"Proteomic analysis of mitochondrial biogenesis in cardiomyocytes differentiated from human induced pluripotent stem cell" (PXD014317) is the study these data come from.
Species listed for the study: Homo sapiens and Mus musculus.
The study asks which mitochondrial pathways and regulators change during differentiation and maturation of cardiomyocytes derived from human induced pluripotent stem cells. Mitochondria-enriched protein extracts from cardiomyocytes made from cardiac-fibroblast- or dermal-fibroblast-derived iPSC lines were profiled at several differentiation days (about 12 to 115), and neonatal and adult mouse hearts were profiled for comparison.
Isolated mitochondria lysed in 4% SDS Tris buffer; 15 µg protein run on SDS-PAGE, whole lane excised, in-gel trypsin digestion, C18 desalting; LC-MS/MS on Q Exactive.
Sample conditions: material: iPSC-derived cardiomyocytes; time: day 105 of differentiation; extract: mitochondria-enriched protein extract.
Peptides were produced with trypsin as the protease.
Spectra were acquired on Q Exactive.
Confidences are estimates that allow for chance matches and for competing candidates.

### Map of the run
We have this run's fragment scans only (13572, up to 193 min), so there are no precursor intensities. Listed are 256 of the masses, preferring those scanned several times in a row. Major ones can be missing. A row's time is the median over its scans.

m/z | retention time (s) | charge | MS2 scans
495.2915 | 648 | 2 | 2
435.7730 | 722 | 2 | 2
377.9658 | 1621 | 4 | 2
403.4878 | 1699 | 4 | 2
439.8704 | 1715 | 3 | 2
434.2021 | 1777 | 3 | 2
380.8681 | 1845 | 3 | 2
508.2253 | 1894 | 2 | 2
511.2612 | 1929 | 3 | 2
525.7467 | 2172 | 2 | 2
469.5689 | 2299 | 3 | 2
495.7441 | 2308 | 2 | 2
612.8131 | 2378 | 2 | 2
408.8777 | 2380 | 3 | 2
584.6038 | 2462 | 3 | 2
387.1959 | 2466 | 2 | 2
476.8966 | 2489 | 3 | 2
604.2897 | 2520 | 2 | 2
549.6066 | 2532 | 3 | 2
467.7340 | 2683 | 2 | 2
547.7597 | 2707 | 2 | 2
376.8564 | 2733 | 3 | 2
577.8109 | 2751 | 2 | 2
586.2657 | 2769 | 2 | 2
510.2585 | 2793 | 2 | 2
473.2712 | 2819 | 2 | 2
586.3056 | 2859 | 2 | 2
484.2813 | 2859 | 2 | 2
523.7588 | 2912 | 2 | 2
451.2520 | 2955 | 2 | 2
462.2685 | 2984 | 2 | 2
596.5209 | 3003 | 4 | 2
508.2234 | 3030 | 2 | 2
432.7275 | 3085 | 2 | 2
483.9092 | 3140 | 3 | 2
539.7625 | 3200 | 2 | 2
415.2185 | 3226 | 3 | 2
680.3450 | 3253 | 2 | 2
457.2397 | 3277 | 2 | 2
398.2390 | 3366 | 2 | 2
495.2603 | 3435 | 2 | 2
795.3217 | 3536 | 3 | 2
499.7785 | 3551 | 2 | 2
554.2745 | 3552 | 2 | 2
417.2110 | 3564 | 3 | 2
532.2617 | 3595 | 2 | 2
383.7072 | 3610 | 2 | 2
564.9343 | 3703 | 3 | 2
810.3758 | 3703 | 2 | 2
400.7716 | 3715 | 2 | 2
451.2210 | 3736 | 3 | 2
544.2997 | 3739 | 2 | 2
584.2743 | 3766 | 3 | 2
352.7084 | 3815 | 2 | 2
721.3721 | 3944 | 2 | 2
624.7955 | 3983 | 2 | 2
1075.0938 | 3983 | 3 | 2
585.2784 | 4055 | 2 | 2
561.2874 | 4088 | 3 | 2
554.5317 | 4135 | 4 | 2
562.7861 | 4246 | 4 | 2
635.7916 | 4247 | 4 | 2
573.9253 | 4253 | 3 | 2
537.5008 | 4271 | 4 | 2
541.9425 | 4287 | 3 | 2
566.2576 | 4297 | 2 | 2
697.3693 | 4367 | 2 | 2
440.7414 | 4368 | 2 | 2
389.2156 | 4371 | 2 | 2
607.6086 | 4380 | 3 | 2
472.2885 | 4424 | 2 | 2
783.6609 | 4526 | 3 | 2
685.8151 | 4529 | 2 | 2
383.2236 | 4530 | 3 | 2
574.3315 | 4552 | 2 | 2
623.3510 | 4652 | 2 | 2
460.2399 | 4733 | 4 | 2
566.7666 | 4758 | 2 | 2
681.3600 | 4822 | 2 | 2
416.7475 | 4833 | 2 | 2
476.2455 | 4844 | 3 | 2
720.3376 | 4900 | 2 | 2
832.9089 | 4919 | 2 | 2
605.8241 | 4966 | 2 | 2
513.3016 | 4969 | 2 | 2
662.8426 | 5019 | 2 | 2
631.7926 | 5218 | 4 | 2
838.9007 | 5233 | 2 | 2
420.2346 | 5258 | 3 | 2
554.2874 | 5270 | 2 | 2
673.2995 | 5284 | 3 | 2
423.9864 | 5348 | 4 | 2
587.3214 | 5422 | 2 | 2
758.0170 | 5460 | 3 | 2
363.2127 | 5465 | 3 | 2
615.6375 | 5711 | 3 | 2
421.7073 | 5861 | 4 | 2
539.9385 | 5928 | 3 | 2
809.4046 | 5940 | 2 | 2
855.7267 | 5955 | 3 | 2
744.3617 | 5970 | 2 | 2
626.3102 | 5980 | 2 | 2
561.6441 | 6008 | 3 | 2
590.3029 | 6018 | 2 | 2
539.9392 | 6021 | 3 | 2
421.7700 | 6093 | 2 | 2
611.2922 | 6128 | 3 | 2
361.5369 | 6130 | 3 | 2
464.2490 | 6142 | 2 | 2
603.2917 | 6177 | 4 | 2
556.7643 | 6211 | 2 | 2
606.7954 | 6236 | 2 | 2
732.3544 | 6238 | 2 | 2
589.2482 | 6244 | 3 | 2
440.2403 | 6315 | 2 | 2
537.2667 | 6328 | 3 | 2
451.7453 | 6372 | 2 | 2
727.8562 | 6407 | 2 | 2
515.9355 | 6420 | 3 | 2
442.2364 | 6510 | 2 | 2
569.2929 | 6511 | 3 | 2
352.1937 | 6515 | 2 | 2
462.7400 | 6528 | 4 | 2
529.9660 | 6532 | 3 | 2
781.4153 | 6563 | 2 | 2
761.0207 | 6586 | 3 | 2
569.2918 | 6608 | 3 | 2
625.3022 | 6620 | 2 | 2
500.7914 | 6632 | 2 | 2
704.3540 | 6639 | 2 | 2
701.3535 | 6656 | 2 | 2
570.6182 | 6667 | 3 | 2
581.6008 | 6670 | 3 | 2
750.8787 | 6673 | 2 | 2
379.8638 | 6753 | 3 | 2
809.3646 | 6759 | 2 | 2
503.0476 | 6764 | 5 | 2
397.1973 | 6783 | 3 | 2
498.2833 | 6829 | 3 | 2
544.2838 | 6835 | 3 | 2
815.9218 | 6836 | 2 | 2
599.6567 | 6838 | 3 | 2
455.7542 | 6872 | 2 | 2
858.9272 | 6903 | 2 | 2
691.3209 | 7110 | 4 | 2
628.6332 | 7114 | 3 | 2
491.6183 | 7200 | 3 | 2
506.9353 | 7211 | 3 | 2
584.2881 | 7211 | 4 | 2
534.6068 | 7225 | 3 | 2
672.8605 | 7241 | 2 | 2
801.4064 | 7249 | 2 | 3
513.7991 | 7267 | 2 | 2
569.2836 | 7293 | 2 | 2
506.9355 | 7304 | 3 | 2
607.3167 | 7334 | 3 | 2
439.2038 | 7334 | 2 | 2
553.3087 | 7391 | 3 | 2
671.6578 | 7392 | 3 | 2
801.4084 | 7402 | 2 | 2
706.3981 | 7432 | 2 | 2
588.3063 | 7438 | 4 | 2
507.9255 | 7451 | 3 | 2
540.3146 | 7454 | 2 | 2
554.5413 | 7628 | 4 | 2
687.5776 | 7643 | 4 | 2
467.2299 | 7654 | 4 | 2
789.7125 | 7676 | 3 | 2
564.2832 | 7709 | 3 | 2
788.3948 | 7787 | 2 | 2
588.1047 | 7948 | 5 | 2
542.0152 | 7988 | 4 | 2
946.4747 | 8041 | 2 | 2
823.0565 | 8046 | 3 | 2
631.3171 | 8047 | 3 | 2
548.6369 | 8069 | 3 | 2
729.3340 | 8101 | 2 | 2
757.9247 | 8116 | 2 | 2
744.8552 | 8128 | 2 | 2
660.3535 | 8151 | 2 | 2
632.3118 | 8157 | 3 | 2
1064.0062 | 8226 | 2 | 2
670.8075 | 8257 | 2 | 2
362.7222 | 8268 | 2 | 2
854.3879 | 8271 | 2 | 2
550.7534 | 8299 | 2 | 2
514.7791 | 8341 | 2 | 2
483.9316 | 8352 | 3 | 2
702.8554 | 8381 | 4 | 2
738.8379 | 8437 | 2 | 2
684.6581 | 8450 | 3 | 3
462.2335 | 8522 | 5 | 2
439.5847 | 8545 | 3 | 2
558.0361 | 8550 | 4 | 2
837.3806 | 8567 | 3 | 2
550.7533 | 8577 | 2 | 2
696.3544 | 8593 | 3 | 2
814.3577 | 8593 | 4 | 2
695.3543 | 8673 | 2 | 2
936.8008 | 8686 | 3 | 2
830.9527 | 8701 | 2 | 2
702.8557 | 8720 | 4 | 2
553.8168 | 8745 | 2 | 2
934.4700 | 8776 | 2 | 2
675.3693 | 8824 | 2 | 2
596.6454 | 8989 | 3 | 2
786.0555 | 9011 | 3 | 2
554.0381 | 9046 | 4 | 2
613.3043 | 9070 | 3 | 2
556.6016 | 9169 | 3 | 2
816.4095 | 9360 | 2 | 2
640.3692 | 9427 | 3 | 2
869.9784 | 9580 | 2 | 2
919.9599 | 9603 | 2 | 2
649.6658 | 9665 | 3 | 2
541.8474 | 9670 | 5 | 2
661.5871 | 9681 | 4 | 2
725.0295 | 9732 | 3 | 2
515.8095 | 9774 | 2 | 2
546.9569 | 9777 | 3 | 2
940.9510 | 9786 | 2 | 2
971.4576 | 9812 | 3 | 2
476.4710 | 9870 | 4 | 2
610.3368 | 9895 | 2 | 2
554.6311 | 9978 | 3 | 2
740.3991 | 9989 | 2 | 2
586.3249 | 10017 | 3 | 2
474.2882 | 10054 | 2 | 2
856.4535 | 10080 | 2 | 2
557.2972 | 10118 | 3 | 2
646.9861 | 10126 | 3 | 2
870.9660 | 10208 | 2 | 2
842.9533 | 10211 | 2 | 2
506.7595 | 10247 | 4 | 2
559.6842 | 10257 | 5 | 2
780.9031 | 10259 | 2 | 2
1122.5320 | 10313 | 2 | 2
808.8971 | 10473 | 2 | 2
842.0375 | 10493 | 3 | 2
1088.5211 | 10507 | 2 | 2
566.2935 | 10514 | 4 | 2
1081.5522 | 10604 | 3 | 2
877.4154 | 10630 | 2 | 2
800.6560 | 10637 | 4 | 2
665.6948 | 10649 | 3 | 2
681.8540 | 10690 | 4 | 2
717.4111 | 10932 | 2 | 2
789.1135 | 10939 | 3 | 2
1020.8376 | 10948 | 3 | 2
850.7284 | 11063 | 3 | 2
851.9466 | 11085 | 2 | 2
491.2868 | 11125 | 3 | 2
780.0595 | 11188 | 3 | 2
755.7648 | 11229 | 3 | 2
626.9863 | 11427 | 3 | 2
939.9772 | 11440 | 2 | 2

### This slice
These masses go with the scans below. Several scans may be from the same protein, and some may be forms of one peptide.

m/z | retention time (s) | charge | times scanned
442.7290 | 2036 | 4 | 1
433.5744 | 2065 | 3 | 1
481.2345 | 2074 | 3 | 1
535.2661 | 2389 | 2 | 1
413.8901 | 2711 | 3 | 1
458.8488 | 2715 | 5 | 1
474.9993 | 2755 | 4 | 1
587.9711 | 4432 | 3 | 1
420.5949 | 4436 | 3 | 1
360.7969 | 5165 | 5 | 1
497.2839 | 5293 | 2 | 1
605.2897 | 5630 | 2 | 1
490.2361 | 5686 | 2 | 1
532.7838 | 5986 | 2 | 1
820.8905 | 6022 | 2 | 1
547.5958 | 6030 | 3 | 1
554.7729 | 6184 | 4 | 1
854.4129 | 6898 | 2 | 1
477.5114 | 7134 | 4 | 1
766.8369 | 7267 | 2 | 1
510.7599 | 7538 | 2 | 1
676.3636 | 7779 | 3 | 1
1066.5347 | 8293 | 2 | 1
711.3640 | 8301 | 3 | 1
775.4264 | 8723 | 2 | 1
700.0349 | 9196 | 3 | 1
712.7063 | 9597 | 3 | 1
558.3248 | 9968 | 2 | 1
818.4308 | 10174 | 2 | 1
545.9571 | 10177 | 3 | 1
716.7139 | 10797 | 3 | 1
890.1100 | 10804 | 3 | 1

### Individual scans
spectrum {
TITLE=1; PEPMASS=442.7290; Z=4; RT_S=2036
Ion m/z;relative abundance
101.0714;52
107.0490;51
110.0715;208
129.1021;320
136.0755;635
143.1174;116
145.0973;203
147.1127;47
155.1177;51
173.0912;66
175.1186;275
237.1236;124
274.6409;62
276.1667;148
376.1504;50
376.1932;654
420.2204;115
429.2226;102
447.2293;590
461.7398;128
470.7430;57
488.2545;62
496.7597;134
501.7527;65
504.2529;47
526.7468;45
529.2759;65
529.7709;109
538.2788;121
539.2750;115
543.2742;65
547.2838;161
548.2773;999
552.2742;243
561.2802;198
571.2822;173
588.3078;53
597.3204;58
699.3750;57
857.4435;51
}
Fragment annotation:
y1	175.1186
y3	376.1932
y4	447.2293
y5	548.2773
y5++	274.6409
b5	571.2822
b6	699.3750
b8	857.4435
b8++	429.2226
b10++	561.2802
y10-NH3++	526.7468
b8-H2O++	420.2204
b9-H2O++	501.7527
b10-H2O++	552.2742
a2	143.1174
TA-CO internal	145.0973
TA internal	173.0912
immonium Y	136.0755
Ranked matches:
- AVREDKGTYTVTASNR (almost certain, 99%)
Protein: Titin (TTN, Q8WZ42)

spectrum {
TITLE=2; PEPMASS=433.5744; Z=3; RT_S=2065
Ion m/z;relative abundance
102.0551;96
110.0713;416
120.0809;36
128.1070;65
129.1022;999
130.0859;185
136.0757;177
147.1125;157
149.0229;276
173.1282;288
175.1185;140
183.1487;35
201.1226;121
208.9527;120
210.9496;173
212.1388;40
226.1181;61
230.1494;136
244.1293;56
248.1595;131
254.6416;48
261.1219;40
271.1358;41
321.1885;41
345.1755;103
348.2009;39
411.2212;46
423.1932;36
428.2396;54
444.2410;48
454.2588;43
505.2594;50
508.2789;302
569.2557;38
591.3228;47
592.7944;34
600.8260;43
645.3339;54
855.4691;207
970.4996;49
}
Fragment annotation:
y1	147.1125
y2	248.1595
y3	411.2212
y4	508.2789
y4++	254.6416
y5	645.3339
y7	855.4691
y7++	428.2396
y8	970.4996
b2	201.1226
b4	444.2410
y1-H2O	129.1022
y1-NH3	130.0859
y2-H2O	230.1494
y10-H2O++	591.3228
a2	173.1282
KD internal	244.1293
PY internal	261.1219
TKD internal	345.1755
PIH internal	348.2009
immonium H	110.0713
immonium Y	136.0757
Ranked matches:
- VTKDPIHPYTK (almost certain, 99%)
Protein: Titin (TTN, Q8WZ42)

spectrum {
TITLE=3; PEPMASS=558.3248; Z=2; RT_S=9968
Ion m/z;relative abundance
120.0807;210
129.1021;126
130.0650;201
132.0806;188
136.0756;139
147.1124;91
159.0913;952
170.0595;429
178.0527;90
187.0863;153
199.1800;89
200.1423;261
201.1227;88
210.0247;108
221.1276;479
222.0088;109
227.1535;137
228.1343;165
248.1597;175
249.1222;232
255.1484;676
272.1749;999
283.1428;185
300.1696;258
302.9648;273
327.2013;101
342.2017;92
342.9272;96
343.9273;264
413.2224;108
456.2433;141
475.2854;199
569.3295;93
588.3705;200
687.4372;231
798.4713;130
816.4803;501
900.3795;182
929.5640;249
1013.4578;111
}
Fragment annotation:
y1	147.1124
y2	248.1597
y4	475.2854
y5	588.3705
y6	687.4372
y7	816.4803
y8	929.5640
b2	300.1696
y1-H2O	129.1021
y7-H2O	798.4713
a2	272.1749
IN internal	228.1343
VIN internal	327.2013
LEV internal	342.2017
EVIN internal	456.2433
immonium W	159.0913
Ranked matches:
- WLEVINITK (almost certain, 99%)
Protein: Titin (TTN, Q8WZ42)

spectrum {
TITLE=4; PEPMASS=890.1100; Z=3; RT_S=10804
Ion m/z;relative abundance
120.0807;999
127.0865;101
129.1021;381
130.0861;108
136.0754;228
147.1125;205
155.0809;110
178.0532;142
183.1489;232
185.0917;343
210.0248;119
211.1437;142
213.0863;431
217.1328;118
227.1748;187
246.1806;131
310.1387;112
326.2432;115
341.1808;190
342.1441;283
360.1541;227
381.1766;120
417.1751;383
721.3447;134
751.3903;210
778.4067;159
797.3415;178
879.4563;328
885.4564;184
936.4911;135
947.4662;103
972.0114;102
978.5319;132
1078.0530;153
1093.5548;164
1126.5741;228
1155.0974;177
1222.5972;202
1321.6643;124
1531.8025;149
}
Fragment annotation:
y1	147.1125
y2	246.1806
y7	778.4067
y8	879.4563
y9	978.5319
y10	1093.5548
y11	1222.5972
y12	1321.6643
y14	1531.8025
y17++	936.4911
y18++	972.0114
y20++	1078.0530
y21++	1126.5741
y22++	1155.0974
b2	213.0863
b3	360.1541
b4	417.1751
b8	797.3415
y1-H2O	129.1021
y1-NH3	130.0861
b3-H2O	342.1441
a2	185.0917
GP-CO internal	127.0865
GP internal	155.0809
PI-CO internal	183.1489
PI internal	211.1437
PPD internal	310.1387
PDK internal	341.1808
PPDA internal	381.1766
immonium F	120.0807
Ranked matches:
- DPFGPPDAPDKPIVEDVTSNSMLVK (almost certain, 99%)
Protein: Titin (TTN, Q8WZ42)

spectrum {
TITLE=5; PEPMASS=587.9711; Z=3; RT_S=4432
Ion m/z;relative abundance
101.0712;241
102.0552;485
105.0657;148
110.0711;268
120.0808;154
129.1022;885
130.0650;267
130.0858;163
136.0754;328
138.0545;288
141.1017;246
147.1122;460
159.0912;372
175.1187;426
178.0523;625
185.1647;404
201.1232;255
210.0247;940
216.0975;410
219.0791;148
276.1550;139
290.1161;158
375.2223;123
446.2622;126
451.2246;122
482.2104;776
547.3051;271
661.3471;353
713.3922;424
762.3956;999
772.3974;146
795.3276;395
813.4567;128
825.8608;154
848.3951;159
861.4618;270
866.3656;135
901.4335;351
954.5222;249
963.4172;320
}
Fragment annotation:
y1	147.1122
y2	276.1550
y3	375.2223
y4	446.2622
y5	547.3051
y6	661.3471
y7	762.3956
y8	861.4618
b2++	129.1022
b6	772.3974
b7	901.4335
b7++	451.2246
y1-NH3	130.0858
immonium E	102.0552
immonium W	159.0912
Ranked matches:
- KKAEWEEVTNTAVEK (almost certain, 99%)
Protein: Titin (TTN, Q8WZ42)

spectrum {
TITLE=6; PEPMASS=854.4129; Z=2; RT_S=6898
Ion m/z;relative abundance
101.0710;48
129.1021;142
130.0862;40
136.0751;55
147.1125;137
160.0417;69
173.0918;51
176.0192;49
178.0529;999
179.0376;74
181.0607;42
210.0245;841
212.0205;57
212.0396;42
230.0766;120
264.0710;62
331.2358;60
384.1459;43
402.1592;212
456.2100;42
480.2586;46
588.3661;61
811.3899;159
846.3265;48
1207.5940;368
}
Fragment annotation:
y1	147.1125
y3	331.2358
y6	588.3661
y12	1207.5940
b2	173.0918
b4	402.1592
y1-H2O	129.1021
y1-NH3	130.0862
b4-H2O	384.1459
Ranked matches:
- ATNDVGSDTC[+57.0215]VGSIALK (highly likely, 90%)
Protein: Titin (TTN, Q8WZ42)

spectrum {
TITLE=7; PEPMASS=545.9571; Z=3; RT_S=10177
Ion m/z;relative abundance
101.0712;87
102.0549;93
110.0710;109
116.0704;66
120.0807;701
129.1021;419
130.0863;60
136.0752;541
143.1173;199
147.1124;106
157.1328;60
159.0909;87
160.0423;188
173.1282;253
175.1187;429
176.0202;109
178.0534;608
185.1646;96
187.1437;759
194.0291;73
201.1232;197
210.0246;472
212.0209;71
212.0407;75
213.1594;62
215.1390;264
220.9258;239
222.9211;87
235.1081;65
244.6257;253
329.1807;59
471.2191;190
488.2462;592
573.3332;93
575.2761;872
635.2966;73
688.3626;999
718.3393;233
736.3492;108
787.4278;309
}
Fragment annotation:
y1	175.1187
y4	488.2462
y4++	244.6257
y5	575.2761
y6	688.3626
y7	787.4278
b2	215.1390
b7	736.3492
y4-NH3	471.2191
b7-H2O	718.3393
a2	187.1437
LS-CO internal	173.1282
LV-CO internal	185.1646
LS internal	201.1232
LV internal	213.1594
AY internal	235.1081
immonium E	102.0549
immonium Y	136.0752
Ranked matches:
- TLSAYAELVISPSER (about even, 50%)
- TISAYAELVISPSER (about even, 50%)
The sequence fits with Ile and with Leu.
Protein: Titin (TTN, Q8WZ42)

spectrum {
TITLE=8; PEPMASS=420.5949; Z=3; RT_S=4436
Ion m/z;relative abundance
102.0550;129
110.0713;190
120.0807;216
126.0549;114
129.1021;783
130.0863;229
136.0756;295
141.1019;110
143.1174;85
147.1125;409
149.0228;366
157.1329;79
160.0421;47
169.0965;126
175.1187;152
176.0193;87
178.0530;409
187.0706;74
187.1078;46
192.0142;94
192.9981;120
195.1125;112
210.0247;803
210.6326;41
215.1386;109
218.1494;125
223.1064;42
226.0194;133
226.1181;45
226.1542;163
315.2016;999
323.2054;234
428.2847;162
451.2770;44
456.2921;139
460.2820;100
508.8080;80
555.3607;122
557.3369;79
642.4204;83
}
Fragment annotation:
y1	147.1125
y2	218.1494
y3	315.2016
y4	428.2847
y6	642.4204
b2	226.1542
b3	323.2054
b4++	210.6326
b11++	557.3369
y1-H2O	129.1021
y1-NH3	130.0863
y9-H2O++	460.2820
y10-H2O++	508.8080
Ranked matches:
- KPPPPTTLIPAK (almost certain, 99%)
Protein: Titin (TTN, Q8WZ42)

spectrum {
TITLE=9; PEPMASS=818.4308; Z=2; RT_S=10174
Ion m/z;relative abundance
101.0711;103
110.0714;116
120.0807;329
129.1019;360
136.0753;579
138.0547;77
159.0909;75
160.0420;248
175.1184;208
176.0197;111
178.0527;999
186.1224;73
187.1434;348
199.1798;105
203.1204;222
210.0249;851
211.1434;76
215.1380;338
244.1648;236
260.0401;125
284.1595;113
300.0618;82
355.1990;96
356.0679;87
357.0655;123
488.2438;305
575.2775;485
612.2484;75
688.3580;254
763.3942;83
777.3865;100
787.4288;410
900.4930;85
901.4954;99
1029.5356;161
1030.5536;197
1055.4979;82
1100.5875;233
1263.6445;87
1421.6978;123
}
Fragment annotation:
y1	175.1184
y4	488.2438
y5	575.2775
y6	688.3580
y7	787.4288
y10	1100.5875
y11	1263.6445
b2	215.1380
b3-H2O	284.1595
b4-H2O	355.1990
a2	187.1434
immonium Y	136.0753
Ranked matches:
- TLSAYAELVISPSER (about even, 50%)
- TISAYAELVISPSER (about even, 50%)
The sequence fits with Ile and with Leu.
Protein: Titin (TTN, Q8WZ42)

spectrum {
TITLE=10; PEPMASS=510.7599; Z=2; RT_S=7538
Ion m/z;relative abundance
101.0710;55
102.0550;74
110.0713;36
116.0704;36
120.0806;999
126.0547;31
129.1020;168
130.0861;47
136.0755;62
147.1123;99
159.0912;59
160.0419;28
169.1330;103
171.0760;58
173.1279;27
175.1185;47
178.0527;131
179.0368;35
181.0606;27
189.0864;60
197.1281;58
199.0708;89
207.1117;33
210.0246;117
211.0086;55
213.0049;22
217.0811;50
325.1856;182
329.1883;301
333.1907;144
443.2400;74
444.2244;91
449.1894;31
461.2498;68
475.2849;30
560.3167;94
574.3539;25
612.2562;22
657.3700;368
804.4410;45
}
Fragment annotation:
y1	147.1123
y2	333.1907
y3	461.2498
y4	560.3167
y5	657.3700
y5++	329.1883
y6	804.4410
b2	217.0811
y1-H2O	129.1020
y1-NH3	130.0861
y3-H2O	443.2400
y3-NH3	444.2244
b2-H2O	199.0708
a1	102.0550
a2	189.0864
PV-CO internal	169.1330
PV internal	197.1281
PVQ internal	325.1856
immonium Q	101.0710
immonium F	120.0806
immonium W	159.0912
Ranked matches:
- ESFPVQWK (almost certain, 99%)
Protein: Titin (TTN, Q8WZ42)

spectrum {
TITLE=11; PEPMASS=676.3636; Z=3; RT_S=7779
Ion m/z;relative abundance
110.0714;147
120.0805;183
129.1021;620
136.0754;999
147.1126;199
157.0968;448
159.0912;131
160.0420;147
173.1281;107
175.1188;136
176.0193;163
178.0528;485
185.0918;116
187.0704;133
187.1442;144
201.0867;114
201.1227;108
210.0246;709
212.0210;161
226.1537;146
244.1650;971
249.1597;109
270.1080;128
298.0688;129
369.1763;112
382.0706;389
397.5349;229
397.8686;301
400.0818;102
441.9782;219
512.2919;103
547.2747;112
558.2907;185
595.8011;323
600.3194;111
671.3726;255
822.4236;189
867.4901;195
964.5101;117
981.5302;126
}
Fragment annotation:
y1	147.1126
y2	244.1650
y5	558.2907
y6	671.3726
y8	867.4901
y9	981.5302
y18++	964.5101
b2	157.0968
y2-H2O	226.1537
a2	129.1021
GE internal	187.0704
immonium Y	136.0754
Ranked matches:
- VGGGEYIELKNPVIAQDPK (highly likely, 90%)
Protein: Titin (TTN, Q8WZ42)

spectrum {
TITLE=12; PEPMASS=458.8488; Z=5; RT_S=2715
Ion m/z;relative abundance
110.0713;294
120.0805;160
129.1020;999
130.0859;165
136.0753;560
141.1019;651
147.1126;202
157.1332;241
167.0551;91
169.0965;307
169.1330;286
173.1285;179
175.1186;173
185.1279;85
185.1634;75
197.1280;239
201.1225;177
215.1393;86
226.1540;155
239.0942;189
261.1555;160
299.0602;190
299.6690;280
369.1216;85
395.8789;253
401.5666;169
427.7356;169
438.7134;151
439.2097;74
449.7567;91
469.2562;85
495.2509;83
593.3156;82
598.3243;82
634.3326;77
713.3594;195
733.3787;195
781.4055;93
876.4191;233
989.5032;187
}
Fragment annotation:
y1	147.1126
y2	261.1555
y5	598.3243
y5++	299.6690
y6	713.3594
y7	876.4191
y7++	438.7134
y8	989.5032
y8++	495.2509
y10++	593.3156
y10+++	395.8789
b2	169.0965
y1-H2O	129.1020
y1-NH3	130.0859
a2	141.1019
PV-CO internal	169.1330
PV internal	197.1280
PK internal	226.1540
immonium H	110.0713
immonium Y	136.0753
Ranked matches:
- APPKKPDNKEPVLYDTHVNK (highly likely, 90%)
Protein: Titin (TTN, Q8WZ42)

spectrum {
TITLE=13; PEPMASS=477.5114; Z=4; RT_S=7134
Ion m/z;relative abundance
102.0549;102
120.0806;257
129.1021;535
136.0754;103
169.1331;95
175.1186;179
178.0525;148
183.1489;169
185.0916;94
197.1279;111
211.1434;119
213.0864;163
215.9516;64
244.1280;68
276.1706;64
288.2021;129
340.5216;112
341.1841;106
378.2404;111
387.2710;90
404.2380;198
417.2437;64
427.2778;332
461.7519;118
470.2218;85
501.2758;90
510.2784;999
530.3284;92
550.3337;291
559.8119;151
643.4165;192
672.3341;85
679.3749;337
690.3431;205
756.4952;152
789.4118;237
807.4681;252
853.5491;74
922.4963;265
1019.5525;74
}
Fragment annotation:
y1	175.1186
y2	288.2021
y3	387.2710
y4	550.3337
y5	679.3749
y6	807.4681
y6++	404.2380
y7	922.4963
y7++	461.7519
y8	1019.5525
y8++	510.2784
y8+++	340.5216
y9++	559.8119
b2	276.1706
b6	690.3431
b7	789.4118
y8-H2O++	501.2758
b4-NH3++	244.1280
b6-H2O	672.3341
VP-CO internal	169.1331
PD-CO internal	185.0916
VP internal	197.1279
PD internal	213.0864
PDKE internal	470.2218
immonium E	102.0549
immonium F	120.0806
immonium Y	136.0754
Ranked matches:
- FKVEEGVVPDKEYVLR (almost certain, 98%)
Protein: Titin (TTN, Q8WZ42)

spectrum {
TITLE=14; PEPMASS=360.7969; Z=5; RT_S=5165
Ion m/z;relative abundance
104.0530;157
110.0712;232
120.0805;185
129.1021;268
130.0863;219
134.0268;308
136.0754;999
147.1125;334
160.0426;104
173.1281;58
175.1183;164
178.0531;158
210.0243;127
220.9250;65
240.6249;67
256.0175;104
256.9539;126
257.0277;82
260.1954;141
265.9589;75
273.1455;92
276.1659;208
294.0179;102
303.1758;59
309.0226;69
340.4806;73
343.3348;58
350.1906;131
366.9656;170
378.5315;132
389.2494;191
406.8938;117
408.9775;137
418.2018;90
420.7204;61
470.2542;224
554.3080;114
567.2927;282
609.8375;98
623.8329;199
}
Fragment annotation:
y1	147.1125
y2	260.1954
y4	554.3080
b8++	470.2542
b10++	567.2927
b10+++	378.5315
b11++	623.8329
y1-H2O	129.1021
y1-NH3	130.0863
b2-NH3++	120.0805
immonium M	104.0530
immonium H	110.0712
immonium Y	136.0754
Ranked matches:
- VRDSLRPDHGLYMIK (highly likely, 90%)
Protein: Titin (TTN, Q8WZ42)

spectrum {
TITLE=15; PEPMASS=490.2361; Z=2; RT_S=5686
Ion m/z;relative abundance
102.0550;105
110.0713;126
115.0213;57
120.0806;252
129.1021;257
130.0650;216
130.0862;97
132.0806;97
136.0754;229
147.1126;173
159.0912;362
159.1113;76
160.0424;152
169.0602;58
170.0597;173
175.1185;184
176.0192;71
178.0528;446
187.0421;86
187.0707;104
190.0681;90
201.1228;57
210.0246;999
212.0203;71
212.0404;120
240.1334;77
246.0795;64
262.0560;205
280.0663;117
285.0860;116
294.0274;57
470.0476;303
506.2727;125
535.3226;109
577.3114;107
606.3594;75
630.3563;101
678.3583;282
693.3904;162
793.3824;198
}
Fragment annotation:
y1	175.1185
y4	506.2727
y5	577.3114
y6	678.3583
y7	793.3824
immonium W	159.0912
Ranked matches:
- WDTAMTVR (almost certain, 99%)
Protein: Titin (TTN, Q8WZ42)

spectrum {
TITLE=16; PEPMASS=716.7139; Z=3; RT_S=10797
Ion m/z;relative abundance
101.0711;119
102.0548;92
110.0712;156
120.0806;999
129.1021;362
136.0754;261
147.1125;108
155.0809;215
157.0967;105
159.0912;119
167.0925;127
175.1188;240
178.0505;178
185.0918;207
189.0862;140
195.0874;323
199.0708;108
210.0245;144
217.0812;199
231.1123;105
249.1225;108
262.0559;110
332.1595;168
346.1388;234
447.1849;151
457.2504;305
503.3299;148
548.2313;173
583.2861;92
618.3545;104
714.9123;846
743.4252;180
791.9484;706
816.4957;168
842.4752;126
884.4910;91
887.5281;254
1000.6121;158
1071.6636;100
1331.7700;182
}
Fragment annotation:
y1	175.1188
y4	503.3299
y5	618.3545
y7	816.4957
y8	887.5281
y9	1000.6121
y10	1071.6636
y12	1331.7700
y13++	714.9123
y14++	743.4252
y15++	791.9484
y16++	842.4752
b2	217.0812
y17-NH3++	884.4910
b2-H2O	199.0708
b3-H2O	346.1388
b4-H2O	447.1849
b5-H2O	548.2313
a2	189.0862
PG internal	155.0809
TF-H2O internal	231.1123
TF internal	249.1225
PYA internal	332.1595
PGPPYA internal	583.2861
immonium F	120.0806
immonium Y	136.0754
Ranked matches:
- DTFTTPGPPYALAVVDVTKR (almost certain, 99%)
Protein: Titin (TTN, Q8WZ42)

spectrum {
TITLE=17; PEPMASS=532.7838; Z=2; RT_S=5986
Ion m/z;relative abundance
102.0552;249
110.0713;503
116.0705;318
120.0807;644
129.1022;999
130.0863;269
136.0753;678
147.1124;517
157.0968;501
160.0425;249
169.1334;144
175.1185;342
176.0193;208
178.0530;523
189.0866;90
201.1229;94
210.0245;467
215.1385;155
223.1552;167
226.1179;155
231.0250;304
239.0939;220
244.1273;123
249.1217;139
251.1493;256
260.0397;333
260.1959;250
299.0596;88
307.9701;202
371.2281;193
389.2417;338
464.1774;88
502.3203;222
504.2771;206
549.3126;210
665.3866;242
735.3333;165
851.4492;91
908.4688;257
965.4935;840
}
Fragment annotation:
y1	147.1124
y2	260.1959
y3	389.2417
y4	502.3203
y5	665.3866
y7	851.4492
y8	908.4688
y9	965.4935
b2	157.0968
y1-NH3	130.0863
y3-H2O	371.2281
a2	129.1022
immonium E	102.0552
immonium Y	136.0753
Ranked matches:
- VGGGEYIELK (almost certain, 99%)
Protein: Titin (TTN, Q8WZ42)

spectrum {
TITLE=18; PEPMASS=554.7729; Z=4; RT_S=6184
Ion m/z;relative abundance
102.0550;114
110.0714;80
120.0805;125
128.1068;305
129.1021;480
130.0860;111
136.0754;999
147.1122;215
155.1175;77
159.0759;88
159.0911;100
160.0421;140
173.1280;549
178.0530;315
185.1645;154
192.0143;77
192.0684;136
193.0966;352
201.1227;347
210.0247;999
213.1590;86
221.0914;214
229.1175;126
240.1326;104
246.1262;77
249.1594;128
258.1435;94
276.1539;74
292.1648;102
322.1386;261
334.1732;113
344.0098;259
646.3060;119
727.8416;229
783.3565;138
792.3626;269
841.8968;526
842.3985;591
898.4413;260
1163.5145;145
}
Fragment annotation:
y1	147.1122
y2	276.1539
y9	1163.5145
y10++	646.3060
y11++	727.8416
y12++	792.3626
y13++	841.8968
y14++	898.4413
b2	201.1227
b3	258.1435
y1-H2O	129.1021
y1-NH3	130.0860
y12-H2O++	783.3565
b3-H2O	240.1326
a2	173.1280
TG internal	159.0759
IV-CO internal	185.1645
GY-CO internal	193.0966
IV internal	213.1590
GY internal	221.0914
VE internal	229.1175
YK internal	292.1648
TGY internal	322.1386
GYI internal	334.1732
immonium E	102.0550
immonium Y	136.0754
immonium W	159.0911
y13++ isotope	842.3985
Ranked matches:
- VTGYIVEYKEEGKEEWEK (almost certain, 99%)
Protein: Titin (TTN, Q8WZ42)

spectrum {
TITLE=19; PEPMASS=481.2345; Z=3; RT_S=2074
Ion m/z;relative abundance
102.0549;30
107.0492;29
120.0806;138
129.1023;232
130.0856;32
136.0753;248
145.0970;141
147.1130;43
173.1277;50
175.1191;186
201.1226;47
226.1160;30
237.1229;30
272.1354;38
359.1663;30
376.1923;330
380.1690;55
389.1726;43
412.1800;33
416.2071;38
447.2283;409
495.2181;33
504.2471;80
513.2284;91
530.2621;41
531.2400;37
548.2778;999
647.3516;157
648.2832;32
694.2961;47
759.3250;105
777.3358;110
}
Relative to scan 1, the neutral mass is about 326.21 Da lighter. Recurring here: that scan's y1, y3, y4 and y5. Shifted by that mass: that scan's b8 to 531.2400 (b5 here).
Fragment annotation:
y1	175.1191
y3	376.1923
y4	447.2283
y5	548.2778
y6	647.3516
b5	531.2400
b6	694.2961
y2-NH3	272.1354
y3-NH3	359.1663
y5-H2O	530.2621
b4-H2O	412.1800
b5-H2O	513.2284
b7-H2O	777.3358
b7-H2O++	389.1726
a1	102.0549
TV-CO internal	173.1277
TV internal	201.1226
immonium Y	136.0753
Ranked matches:
- EDKGTYTVTASNR (almost certain, 99%)
Protein: Titin (TTN, Q8WZ42)

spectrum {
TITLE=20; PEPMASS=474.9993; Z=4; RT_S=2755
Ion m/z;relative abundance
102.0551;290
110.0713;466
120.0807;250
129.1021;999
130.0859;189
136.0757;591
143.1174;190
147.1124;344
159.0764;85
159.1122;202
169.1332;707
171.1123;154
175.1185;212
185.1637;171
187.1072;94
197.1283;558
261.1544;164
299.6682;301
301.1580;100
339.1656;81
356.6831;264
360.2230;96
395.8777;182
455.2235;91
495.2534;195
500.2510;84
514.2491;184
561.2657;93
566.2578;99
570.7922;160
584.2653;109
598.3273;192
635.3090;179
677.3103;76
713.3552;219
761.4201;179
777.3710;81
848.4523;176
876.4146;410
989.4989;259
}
Relative to scan 12, the neutral mass is about 393.24 Da lighter. Shared peaks include that scan's y2, y5, y5++, y6, y7, y8, y8++ and y10+++.
Fragment annotation:
y1	147.1124
y2	261.1544
y3	360.2230
y5	598.3273
y5++	299.6682
y6	713.3552
y7	876.4146
y8	989.4989
y8++	495.2534
y10+++	395.8777
b4	455.2235
b6++	356.6831
y1-H2O	129.1021
y1-NH3	130.0859
PV-CO internal	169.1332
PV internal	197.1283
PDNKE internal	584.2653
immonium E	102.0551
immonium H	110.0713
immonium Y	136.0757
Ranked matches:
- KPDNKEPVLYDTHVNK (almost certain, 99%)
Protein: Titin (TTN, Q8WZ42)

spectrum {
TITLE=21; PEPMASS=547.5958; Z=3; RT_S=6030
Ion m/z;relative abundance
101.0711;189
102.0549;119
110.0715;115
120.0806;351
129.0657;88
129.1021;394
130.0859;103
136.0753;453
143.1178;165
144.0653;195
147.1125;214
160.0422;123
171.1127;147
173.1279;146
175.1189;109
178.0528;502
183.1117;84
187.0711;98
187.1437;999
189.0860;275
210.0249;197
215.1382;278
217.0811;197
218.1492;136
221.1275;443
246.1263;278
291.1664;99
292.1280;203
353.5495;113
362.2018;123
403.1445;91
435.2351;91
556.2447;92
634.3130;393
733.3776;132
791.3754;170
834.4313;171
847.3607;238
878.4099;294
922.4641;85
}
Fragment annotation:
y1	147.1125
y3	291.1664
y4	362.2018
y7	634.3130
y8	733.3776
y9	834.4313
b2	217.0811
b4	403.1445
y1-H2O	129.1021
y1-NH3	130.0859
a2	189.0860
immonium Q	101.0711
immonium E	102.0549
immonium Y	136.0753
Ranked matches:
- DTGEYQITVSNAAGSK (almost certain, 99%)
Protein: Titin (TTN, Q8WZ42)

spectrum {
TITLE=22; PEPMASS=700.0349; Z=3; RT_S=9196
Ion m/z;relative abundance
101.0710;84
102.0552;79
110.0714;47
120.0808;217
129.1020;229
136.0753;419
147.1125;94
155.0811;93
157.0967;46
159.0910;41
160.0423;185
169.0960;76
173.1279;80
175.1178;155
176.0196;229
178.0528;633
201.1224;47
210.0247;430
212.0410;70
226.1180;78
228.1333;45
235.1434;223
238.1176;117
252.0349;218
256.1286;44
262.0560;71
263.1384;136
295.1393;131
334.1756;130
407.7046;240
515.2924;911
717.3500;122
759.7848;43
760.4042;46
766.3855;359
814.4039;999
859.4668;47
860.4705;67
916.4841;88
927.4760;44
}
Fragment annotation:
y1	175.1178
y5	515.2924
y7	717.3500
y8	814.4039
y8++	407.7046
b2	263.1384
b3	334.1756
b8	760.4042
b9	859.4668
b10	916.4841
a2	235.1434
GV-CO internal	129.1020
GP internal	155.0811
GV internal	157.0967
PA internal	169.0960
SL-CO internal	173.1279
SL internal	201.1224
GPA internal	226.1180
IN internal	228.1333
PAS-H2O internal	238.1176
PAS internal	256.1286
immonium Y	136.0753
Ranked matches:
- VYAINAAGVGPASLPSDPATAR (highly likely, 90%)
Protein: Titin (TTN, Q8WZ42)

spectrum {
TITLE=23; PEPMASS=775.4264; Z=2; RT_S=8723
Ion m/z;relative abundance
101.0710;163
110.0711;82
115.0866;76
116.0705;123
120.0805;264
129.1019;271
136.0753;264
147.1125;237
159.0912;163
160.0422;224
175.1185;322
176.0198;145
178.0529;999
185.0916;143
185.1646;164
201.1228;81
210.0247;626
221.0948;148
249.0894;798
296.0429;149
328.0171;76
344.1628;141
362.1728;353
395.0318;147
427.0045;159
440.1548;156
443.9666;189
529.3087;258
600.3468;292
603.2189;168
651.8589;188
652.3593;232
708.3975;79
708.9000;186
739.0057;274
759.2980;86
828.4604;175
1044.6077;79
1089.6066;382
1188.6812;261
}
Fragment annotation:
y1	147.1125
y10	1089.6066
y11	1188.6812
b2	249.0894
b3	362.1728
y1-H2O	129.1019
b2-CH4SO	185.0916
b3-H2O	344.1628
a2	221.0948
Ranked matches:
- M[+15.9949]TLVENTATLTVLK (highly likely, 90%)
Protein: Titin (TTN, Q8WZ42)

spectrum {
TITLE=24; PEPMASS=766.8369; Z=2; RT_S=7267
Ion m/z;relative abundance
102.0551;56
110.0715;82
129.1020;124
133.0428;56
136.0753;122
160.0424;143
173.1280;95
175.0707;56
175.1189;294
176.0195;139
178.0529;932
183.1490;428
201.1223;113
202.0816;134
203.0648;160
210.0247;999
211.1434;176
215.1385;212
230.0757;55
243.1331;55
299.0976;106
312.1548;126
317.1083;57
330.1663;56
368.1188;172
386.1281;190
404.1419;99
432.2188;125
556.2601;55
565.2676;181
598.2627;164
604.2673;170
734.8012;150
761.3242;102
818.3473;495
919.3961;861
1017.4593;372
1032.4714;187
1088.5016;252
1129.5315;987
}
Fragment annotation:
y1	175.1189
y4	598.2627
y5	761.3242
y6	818.3473
y7	919.3961
y8	1032.4714
y9	1129.5315
y9++	565.2676
b2	203.0648
b4	317.1083
b5	404.1419
y9-H2O++	556.2601
b4-H2O	299.0976
b5-H2O	386.1281
a2	175.0707
PI-CO internal	183.1490
GGS internal	202.0816
PI internal	211.1434
IT internal	215.1385
DGG internal	230.0757
immonium E	102.0551
immonium Y	136.0753
Ranked matches:
- SDGGSPITGYYMER (almost certain, 99%)
Protein: Titin (TTN, Q8WZ42)
Looks chimeric with: ELSLAGNELGDEGAR (2+), giving b2 243.1331, b3 330.1663, y4 432.2188, y6 604.2673, y10 1017.4593

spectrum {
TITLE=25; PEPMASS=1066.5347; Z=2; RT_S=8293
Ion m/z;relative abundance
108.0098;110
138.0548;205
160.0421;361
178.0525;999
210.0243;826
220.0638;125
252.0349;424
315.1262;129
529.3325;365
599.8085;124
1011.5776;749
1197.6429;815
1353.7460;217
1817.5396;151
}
Fragment annotation:
y5	529.3325
y10	1011.5776
y12	1197.6429
y14	1353.7460
Ranked matches:
- VAAENMYGVGEPVQASPITAK (about even, 60%)
Protein: Titin (TTN, Q8WZ42), if the peptide is right

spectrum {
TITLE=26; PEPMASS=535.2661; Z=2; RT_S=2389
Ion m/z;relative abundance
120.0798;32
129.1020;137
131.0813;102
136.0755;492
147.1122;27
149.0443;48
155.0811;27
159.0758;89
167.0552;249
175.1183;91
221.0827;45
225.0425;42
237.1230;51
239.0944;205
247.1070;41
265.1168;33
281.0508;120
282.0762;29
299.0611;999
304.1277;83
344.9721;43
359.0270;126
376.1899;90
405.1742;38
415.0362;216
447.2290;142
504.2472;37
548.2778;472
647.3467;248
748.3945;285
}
Compared with scan 19, this peptide measures about 372.16 Da lighter. The peaks in common include that scan's y1, y3, y4, y5 and y6. Shifted by that mass: that scan's b5 to 159.0758 (b2 here).
Fragment annotation:
y1	175.1183
y3	376.1899
y4	447.2290
y5	548.2778
y6	647.3467
y7	748.3945
b2	159.0758
b3-H2O	304.1277
b4-H2O	405.1742
b5-H2O	504.2472
a2	131.0813
TY-CO internal	237.1230
TY-H2O internal	247.1070
TY internal	265.1168
immonium Y	136.0755
Ranked matches:
- GTYTVTASNR (almost certain, 99%)
Protein: Titin (TTN, Q8WZ42)

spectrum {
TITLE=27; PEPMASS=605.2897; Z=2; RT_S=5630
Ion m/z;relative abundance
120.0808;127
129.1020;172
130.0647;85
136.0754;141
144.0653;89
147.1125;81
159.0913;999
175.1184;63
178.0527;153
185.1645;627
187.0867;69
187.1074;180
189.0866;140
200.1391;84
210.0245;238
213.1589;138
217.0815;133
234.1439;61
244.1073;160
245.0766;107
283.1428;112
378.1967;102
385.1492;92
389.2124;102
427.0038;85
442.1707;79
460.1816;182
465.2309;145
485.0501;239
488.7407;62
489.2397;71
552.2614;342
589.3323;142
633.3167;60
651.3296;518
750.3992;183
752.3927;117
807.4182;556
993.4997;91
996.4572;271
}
Fragment annotation:
y1	147.1125
y2	234.1439
y4	378.1967
y5	465.2309
y6	552.2614
y7	651.3296
y8	750.3992
y9	807.4182
y10	993.4997
b2	217.0815
b4	460.1816
y1-H2O	129.1020
y7-H2O	633.3167
y10-NH3++	488.7407
b3-H2O	385.1492
b4-H2O	442.1707
a2	189.0866
VS internal	187.1074
WG internal	244.1073
immonium W	159.0913
y10-NH3++ isotope	489.2397
Ranked matches:
- DTWGVVSSGSSK (almost certain, 99%)
Protein: Titin (TTN, Q8WZ42)
Looks chimeric with: LVDEYSLNAGK (2+), giving b2 213.1589, y4 389.2124, y6 589.3323, y7 752.3927, y9 996.4572

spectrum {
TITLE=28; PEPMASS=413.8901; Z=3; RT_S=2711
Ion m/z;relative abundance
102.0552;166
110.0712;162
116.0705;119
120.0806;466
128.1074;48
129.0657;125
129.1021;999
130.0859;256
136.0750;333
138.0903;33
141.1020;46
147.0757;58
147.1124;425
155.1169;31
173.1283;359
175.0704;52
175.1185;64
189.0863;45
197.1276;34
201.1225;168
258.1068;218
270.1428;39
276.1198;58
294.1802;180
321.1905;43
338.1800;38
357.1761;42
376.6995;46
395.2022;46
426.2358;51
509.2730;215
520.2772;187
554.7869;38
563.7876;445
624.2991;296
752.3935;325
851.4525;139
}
Fragment annotation:
y1	147.1124
y2	294.1802
y4	509.2730
y5	624.2991
y6	752.3935
y6++	376.6995
y7	851.4525
y7++	426.2358
y9++	520.2772
y10++	563.7876
b2	201.1225
y1-H2O	129.1021
y1-NH3	130.0859
y10-H2O++	554.7869
b3-H2O	270.1428
a2	173.1283
SS-CO internal	147.0757
SS internal	175.0704
ST internal	189.0863
SST-H2O internal	258.1068
SST internal	276.1198
immonium F	120.0806
Ranked matches:
- LSSTVKDTNFK (almost certain, 99%)
Protein: Titin (TTN, Q8WZ42)

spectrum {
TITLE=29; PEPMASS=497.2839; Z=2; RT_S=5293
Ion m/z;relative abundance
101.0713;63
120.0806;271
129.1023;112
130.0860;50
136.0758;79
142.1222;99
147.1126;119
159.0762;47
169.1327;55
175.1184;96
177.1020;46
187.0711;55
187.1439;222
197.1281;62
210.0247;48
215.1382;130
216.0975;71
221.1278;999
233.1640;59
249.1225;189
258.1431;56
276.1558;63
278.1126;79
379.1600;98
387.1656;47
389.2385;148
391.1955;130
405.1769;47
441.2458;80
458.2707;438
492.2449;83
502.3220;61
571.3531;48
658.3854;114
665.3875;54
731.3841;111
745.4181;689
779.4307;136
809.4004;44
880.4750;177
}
Fragment annotation:
y1	147.1126
y2	276.1558
y3	389.2385
y4	502.3220
y5	665.3875
y6	779.4307
y7	880.4750
b2	215.1382
b4	492.2449
y1-H2O	129.1023
y1-NH3	130.0860
y2-H2O	258.1431
b2-H2O	197.1281
a2	187.1439
TNY internal	379.1600
NYI internal	391.1955
immonium Y	136.0758
Ranked matches:
- ITNYIIEK (about even, 50%)
- ITNYILEK (about even, 50%)
The sequence fits with Ile and with Leu.
Protein: Titin (TTN, Q8WZ42) (or a close relative)
Looks chimeric with: TFSSIPVSR (2+), giving y1 175.1184, b2 249.1225, y4 458.2707, y5 571.3531, y6 658.3854, y7 745.4181

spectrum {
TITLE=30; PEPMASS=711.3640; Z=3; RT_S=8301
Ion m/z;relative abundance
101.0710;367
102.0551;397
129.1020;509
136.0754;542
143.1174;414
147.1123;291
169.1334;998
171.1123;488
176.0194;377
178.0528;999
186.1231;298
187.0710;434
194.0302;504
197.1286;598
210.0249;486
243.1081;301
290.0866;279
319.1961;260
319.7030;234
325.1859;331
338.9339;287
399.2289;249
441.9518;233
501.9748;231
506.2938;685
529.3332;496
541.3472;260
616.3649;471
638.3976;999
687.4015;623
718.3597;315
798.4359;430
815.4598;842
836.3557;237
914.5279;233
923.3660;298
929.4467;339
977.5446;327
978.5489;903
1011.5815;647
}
Fragment annotation:
y1	147.1123
y3	319.1961
y5	529.3332
y6	616.3649
y7	687.4015
y8	815.4598
y9	914.5279
y10	1011.5815
y10++	506.2938
b2	171.1123
b8	836.3557
y1-H2O	129.1020
y8-NH3	798.4359
y8-H2O++	399.2289
a2	143.1174
PVQ internal	325.1859
immonium Q	101.0710
immonium E	102.0551
immonium Y	136.0754
Ranked matches:
- VAAENMYGVGEPVQASPITAK (highly likely, 90%)
Protein: Titin (TTN, Q8WZ42)

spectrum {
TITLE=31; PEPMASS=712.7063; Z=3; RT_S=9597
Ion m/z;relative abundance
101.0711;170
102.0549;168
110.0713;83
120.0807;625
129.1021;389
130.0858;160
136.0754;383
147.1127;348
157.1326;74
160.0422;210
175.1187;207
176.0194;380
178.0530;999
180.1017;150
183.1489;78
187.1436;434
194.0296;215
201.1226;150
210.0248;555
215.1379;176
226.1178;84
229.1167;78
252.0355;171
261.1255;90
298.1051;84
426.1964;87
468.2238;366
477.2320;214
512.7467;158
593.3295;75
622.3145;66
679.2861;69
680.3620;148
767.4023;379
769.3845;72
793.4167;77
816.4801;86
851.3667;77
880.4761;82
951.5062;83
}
Fragment annotation:
y1	147.1127
y5	593.3295
y6	680.3620
y8	880.4761
y9	951.5062
b2	215.1379
y1-H2O	129.1021
y1-NH3	130.0858
y8-CH4SO	816.4801
b6-H2O	622.3145
a2	187.1436
PQEA internal	426.1964
immonium Q	101.0711
immonium E	102.0549
Ranked matches:
- TLPQEATIETTAISSSM[+15.9949]VIK (highly likely, 90%)
Protein: Titin (TTN, Q8WZ42)

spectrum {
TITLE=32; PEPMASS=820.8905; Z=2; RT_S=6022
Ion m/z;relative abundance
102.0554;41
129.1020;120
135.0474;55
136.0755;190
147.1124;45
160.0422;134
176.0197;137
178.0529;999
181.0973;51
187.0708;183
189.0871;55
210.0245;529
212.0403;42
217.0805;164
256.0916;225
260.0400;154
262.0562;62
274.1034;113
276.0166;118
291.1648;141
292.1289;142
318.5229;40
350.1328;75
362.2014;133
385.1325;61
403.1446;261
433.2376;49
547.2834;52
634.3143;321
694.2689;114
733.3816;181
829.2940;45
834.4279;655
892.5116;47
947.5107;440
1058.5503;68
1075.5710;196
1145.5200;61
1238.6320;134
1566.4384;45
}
Same neutral mass as scan 21, in a different charge state and at about the same time. Recurring here: scan 21's b2, b4, y1, y3, y4, y7, y8 and y9.
Fragment annotation:
y1	147.1124
y3	291.1648
y4	362.2014
y5	433.2376
y6	547.2834
y7	634.3143
y8	733.3816
y9	834.4279
y10	947.5107
y11	1075.5710
y12	1238.6320
b2	217.0805
b3	274.1034
b4	403.1446
b6	694.2689
y1-H2O	129.1020
y11-NH3	1058.5503
b3-H2O	256.0916
b4-H2O	385.1325
a2	189.0871
GE internal	187.0708
YQ internal	292.1289
GEY internal	350.1328
immonium E	102.0554
immonium Y	136.0755
Ranked matches:
- DTGEYQITVSNAAGSK (almost certain, 99%)
Protein: Titin (TTN, Q8WZ42)

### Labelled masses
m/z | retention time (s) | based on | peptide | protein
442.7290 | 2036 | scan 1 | AVREDKGTYTVTASNR | TTN
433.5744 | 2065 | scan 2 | VTKDPIHPYTK | TTN
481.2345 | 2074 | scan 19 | EDKGTYTVTASNR | TTN
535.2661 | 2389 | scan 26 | GTYTVTASNR | TTN
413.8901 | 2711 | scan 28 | LSSTVKDTNFK | TTN
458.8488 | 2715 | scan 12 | APPKKPDNKEPVLYDTHVNK | TTN
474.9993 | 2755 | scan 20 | KPDNKEPVLYDTHVNK | TTN
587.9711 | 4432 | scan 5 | KKAEWEEVTNTAVEK | TTN
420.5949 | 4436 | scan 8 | KPPPPTTLIPAK | TTN
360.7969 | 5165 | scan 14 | VRDSLRPDHGLYMIK | TTN
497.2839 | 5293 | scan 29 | ITNYIIEK (I or L uncertain) | TTN (or a close relative)
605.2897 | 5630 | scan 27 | DTWGVVSSGSSK | TTN
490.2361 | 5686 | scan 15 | WDTAMTVR | TTN
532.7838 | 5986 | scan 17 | VGGGEYIELK | TTN
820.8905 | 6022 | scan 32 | DTGEYQITVSNAAGSK | TTN
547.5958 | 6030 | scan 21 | DTGEYQITVSNAAGSK | TTN
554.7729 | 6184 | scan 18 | VTGYIVEYKEEGKEEWEK | TTN
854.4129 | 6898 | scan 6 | ATNDVGSDTC[+57.0215]VGSIALK | TTN
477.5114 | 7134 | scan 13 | FKVEEGVVPDKEYVLR | TTN
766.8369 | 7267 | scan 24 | SDGGSPITGYYMER | TTN
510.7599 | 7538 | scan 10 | ESFPVQWK | TTN
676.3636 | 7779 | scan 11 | VGGGEYIELKNPVIAQDPK | TTN
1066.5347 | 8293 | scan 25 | VAAENMYGVGEPVQASPITAK (uncertain) | TTN, if the peptide is right
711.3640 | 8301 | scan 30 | VAAENMYGVGEPVQASPITAK | TTN
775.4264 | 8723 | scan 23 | M[+15.9949]TLVENTATLTVLK | TTN
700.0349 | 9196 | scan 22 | VYAINAAGVGPASLPSDPATAR | TTN
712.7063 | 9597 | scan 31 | TLPQEATIETTAISSSM[+15.9949]VIK | TTN
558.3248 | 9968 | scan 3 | WLEVINITK | TTN
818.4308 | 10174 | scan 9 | TLSAYAELVISPSER (I or L uncertain) | TTN
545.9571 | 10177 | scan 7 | TLSAYAELVISPSER (I or L uncertain) | TTN
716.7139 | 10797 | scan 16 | DTFTTPGPPYALAVVDVTKR | TTN
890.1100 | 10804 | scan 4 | DPFGPPDAPDKPIVEDVTSNSMLVK | TTN

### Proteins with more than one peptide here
- Scans 1, 2, 3, 4, 5, 6, 7, 8, 9, 10, 11, 12, 13, 14, 15, 16, 17, 18, 19, 20, 21, 22, 23, 24, 26, 27, 28, 29, 30, 31 and 32: 29 peptides of Titin (TTN, Q8WZ42). These scans cover residues 8187-8200, 8400-8416, 9939-9950, 13505-13512, 14164-14171, 14372-14386, 14760-14770, 14784-14804, 15016-15024, 15106-15125, 15271-15286, 15486-15504, 15695-15709, 15825-15849, 16394-16409, 16469-16483, 17080-17099, 17322-17343, 17379-17396, 17491-17510, 17871-17878, 17987-17997, 18504-18519, 18576-18587 and 18656-18669 of its 34350 residues. 1 of the peptides could also come from a close relative. Scan 25 may belong here too.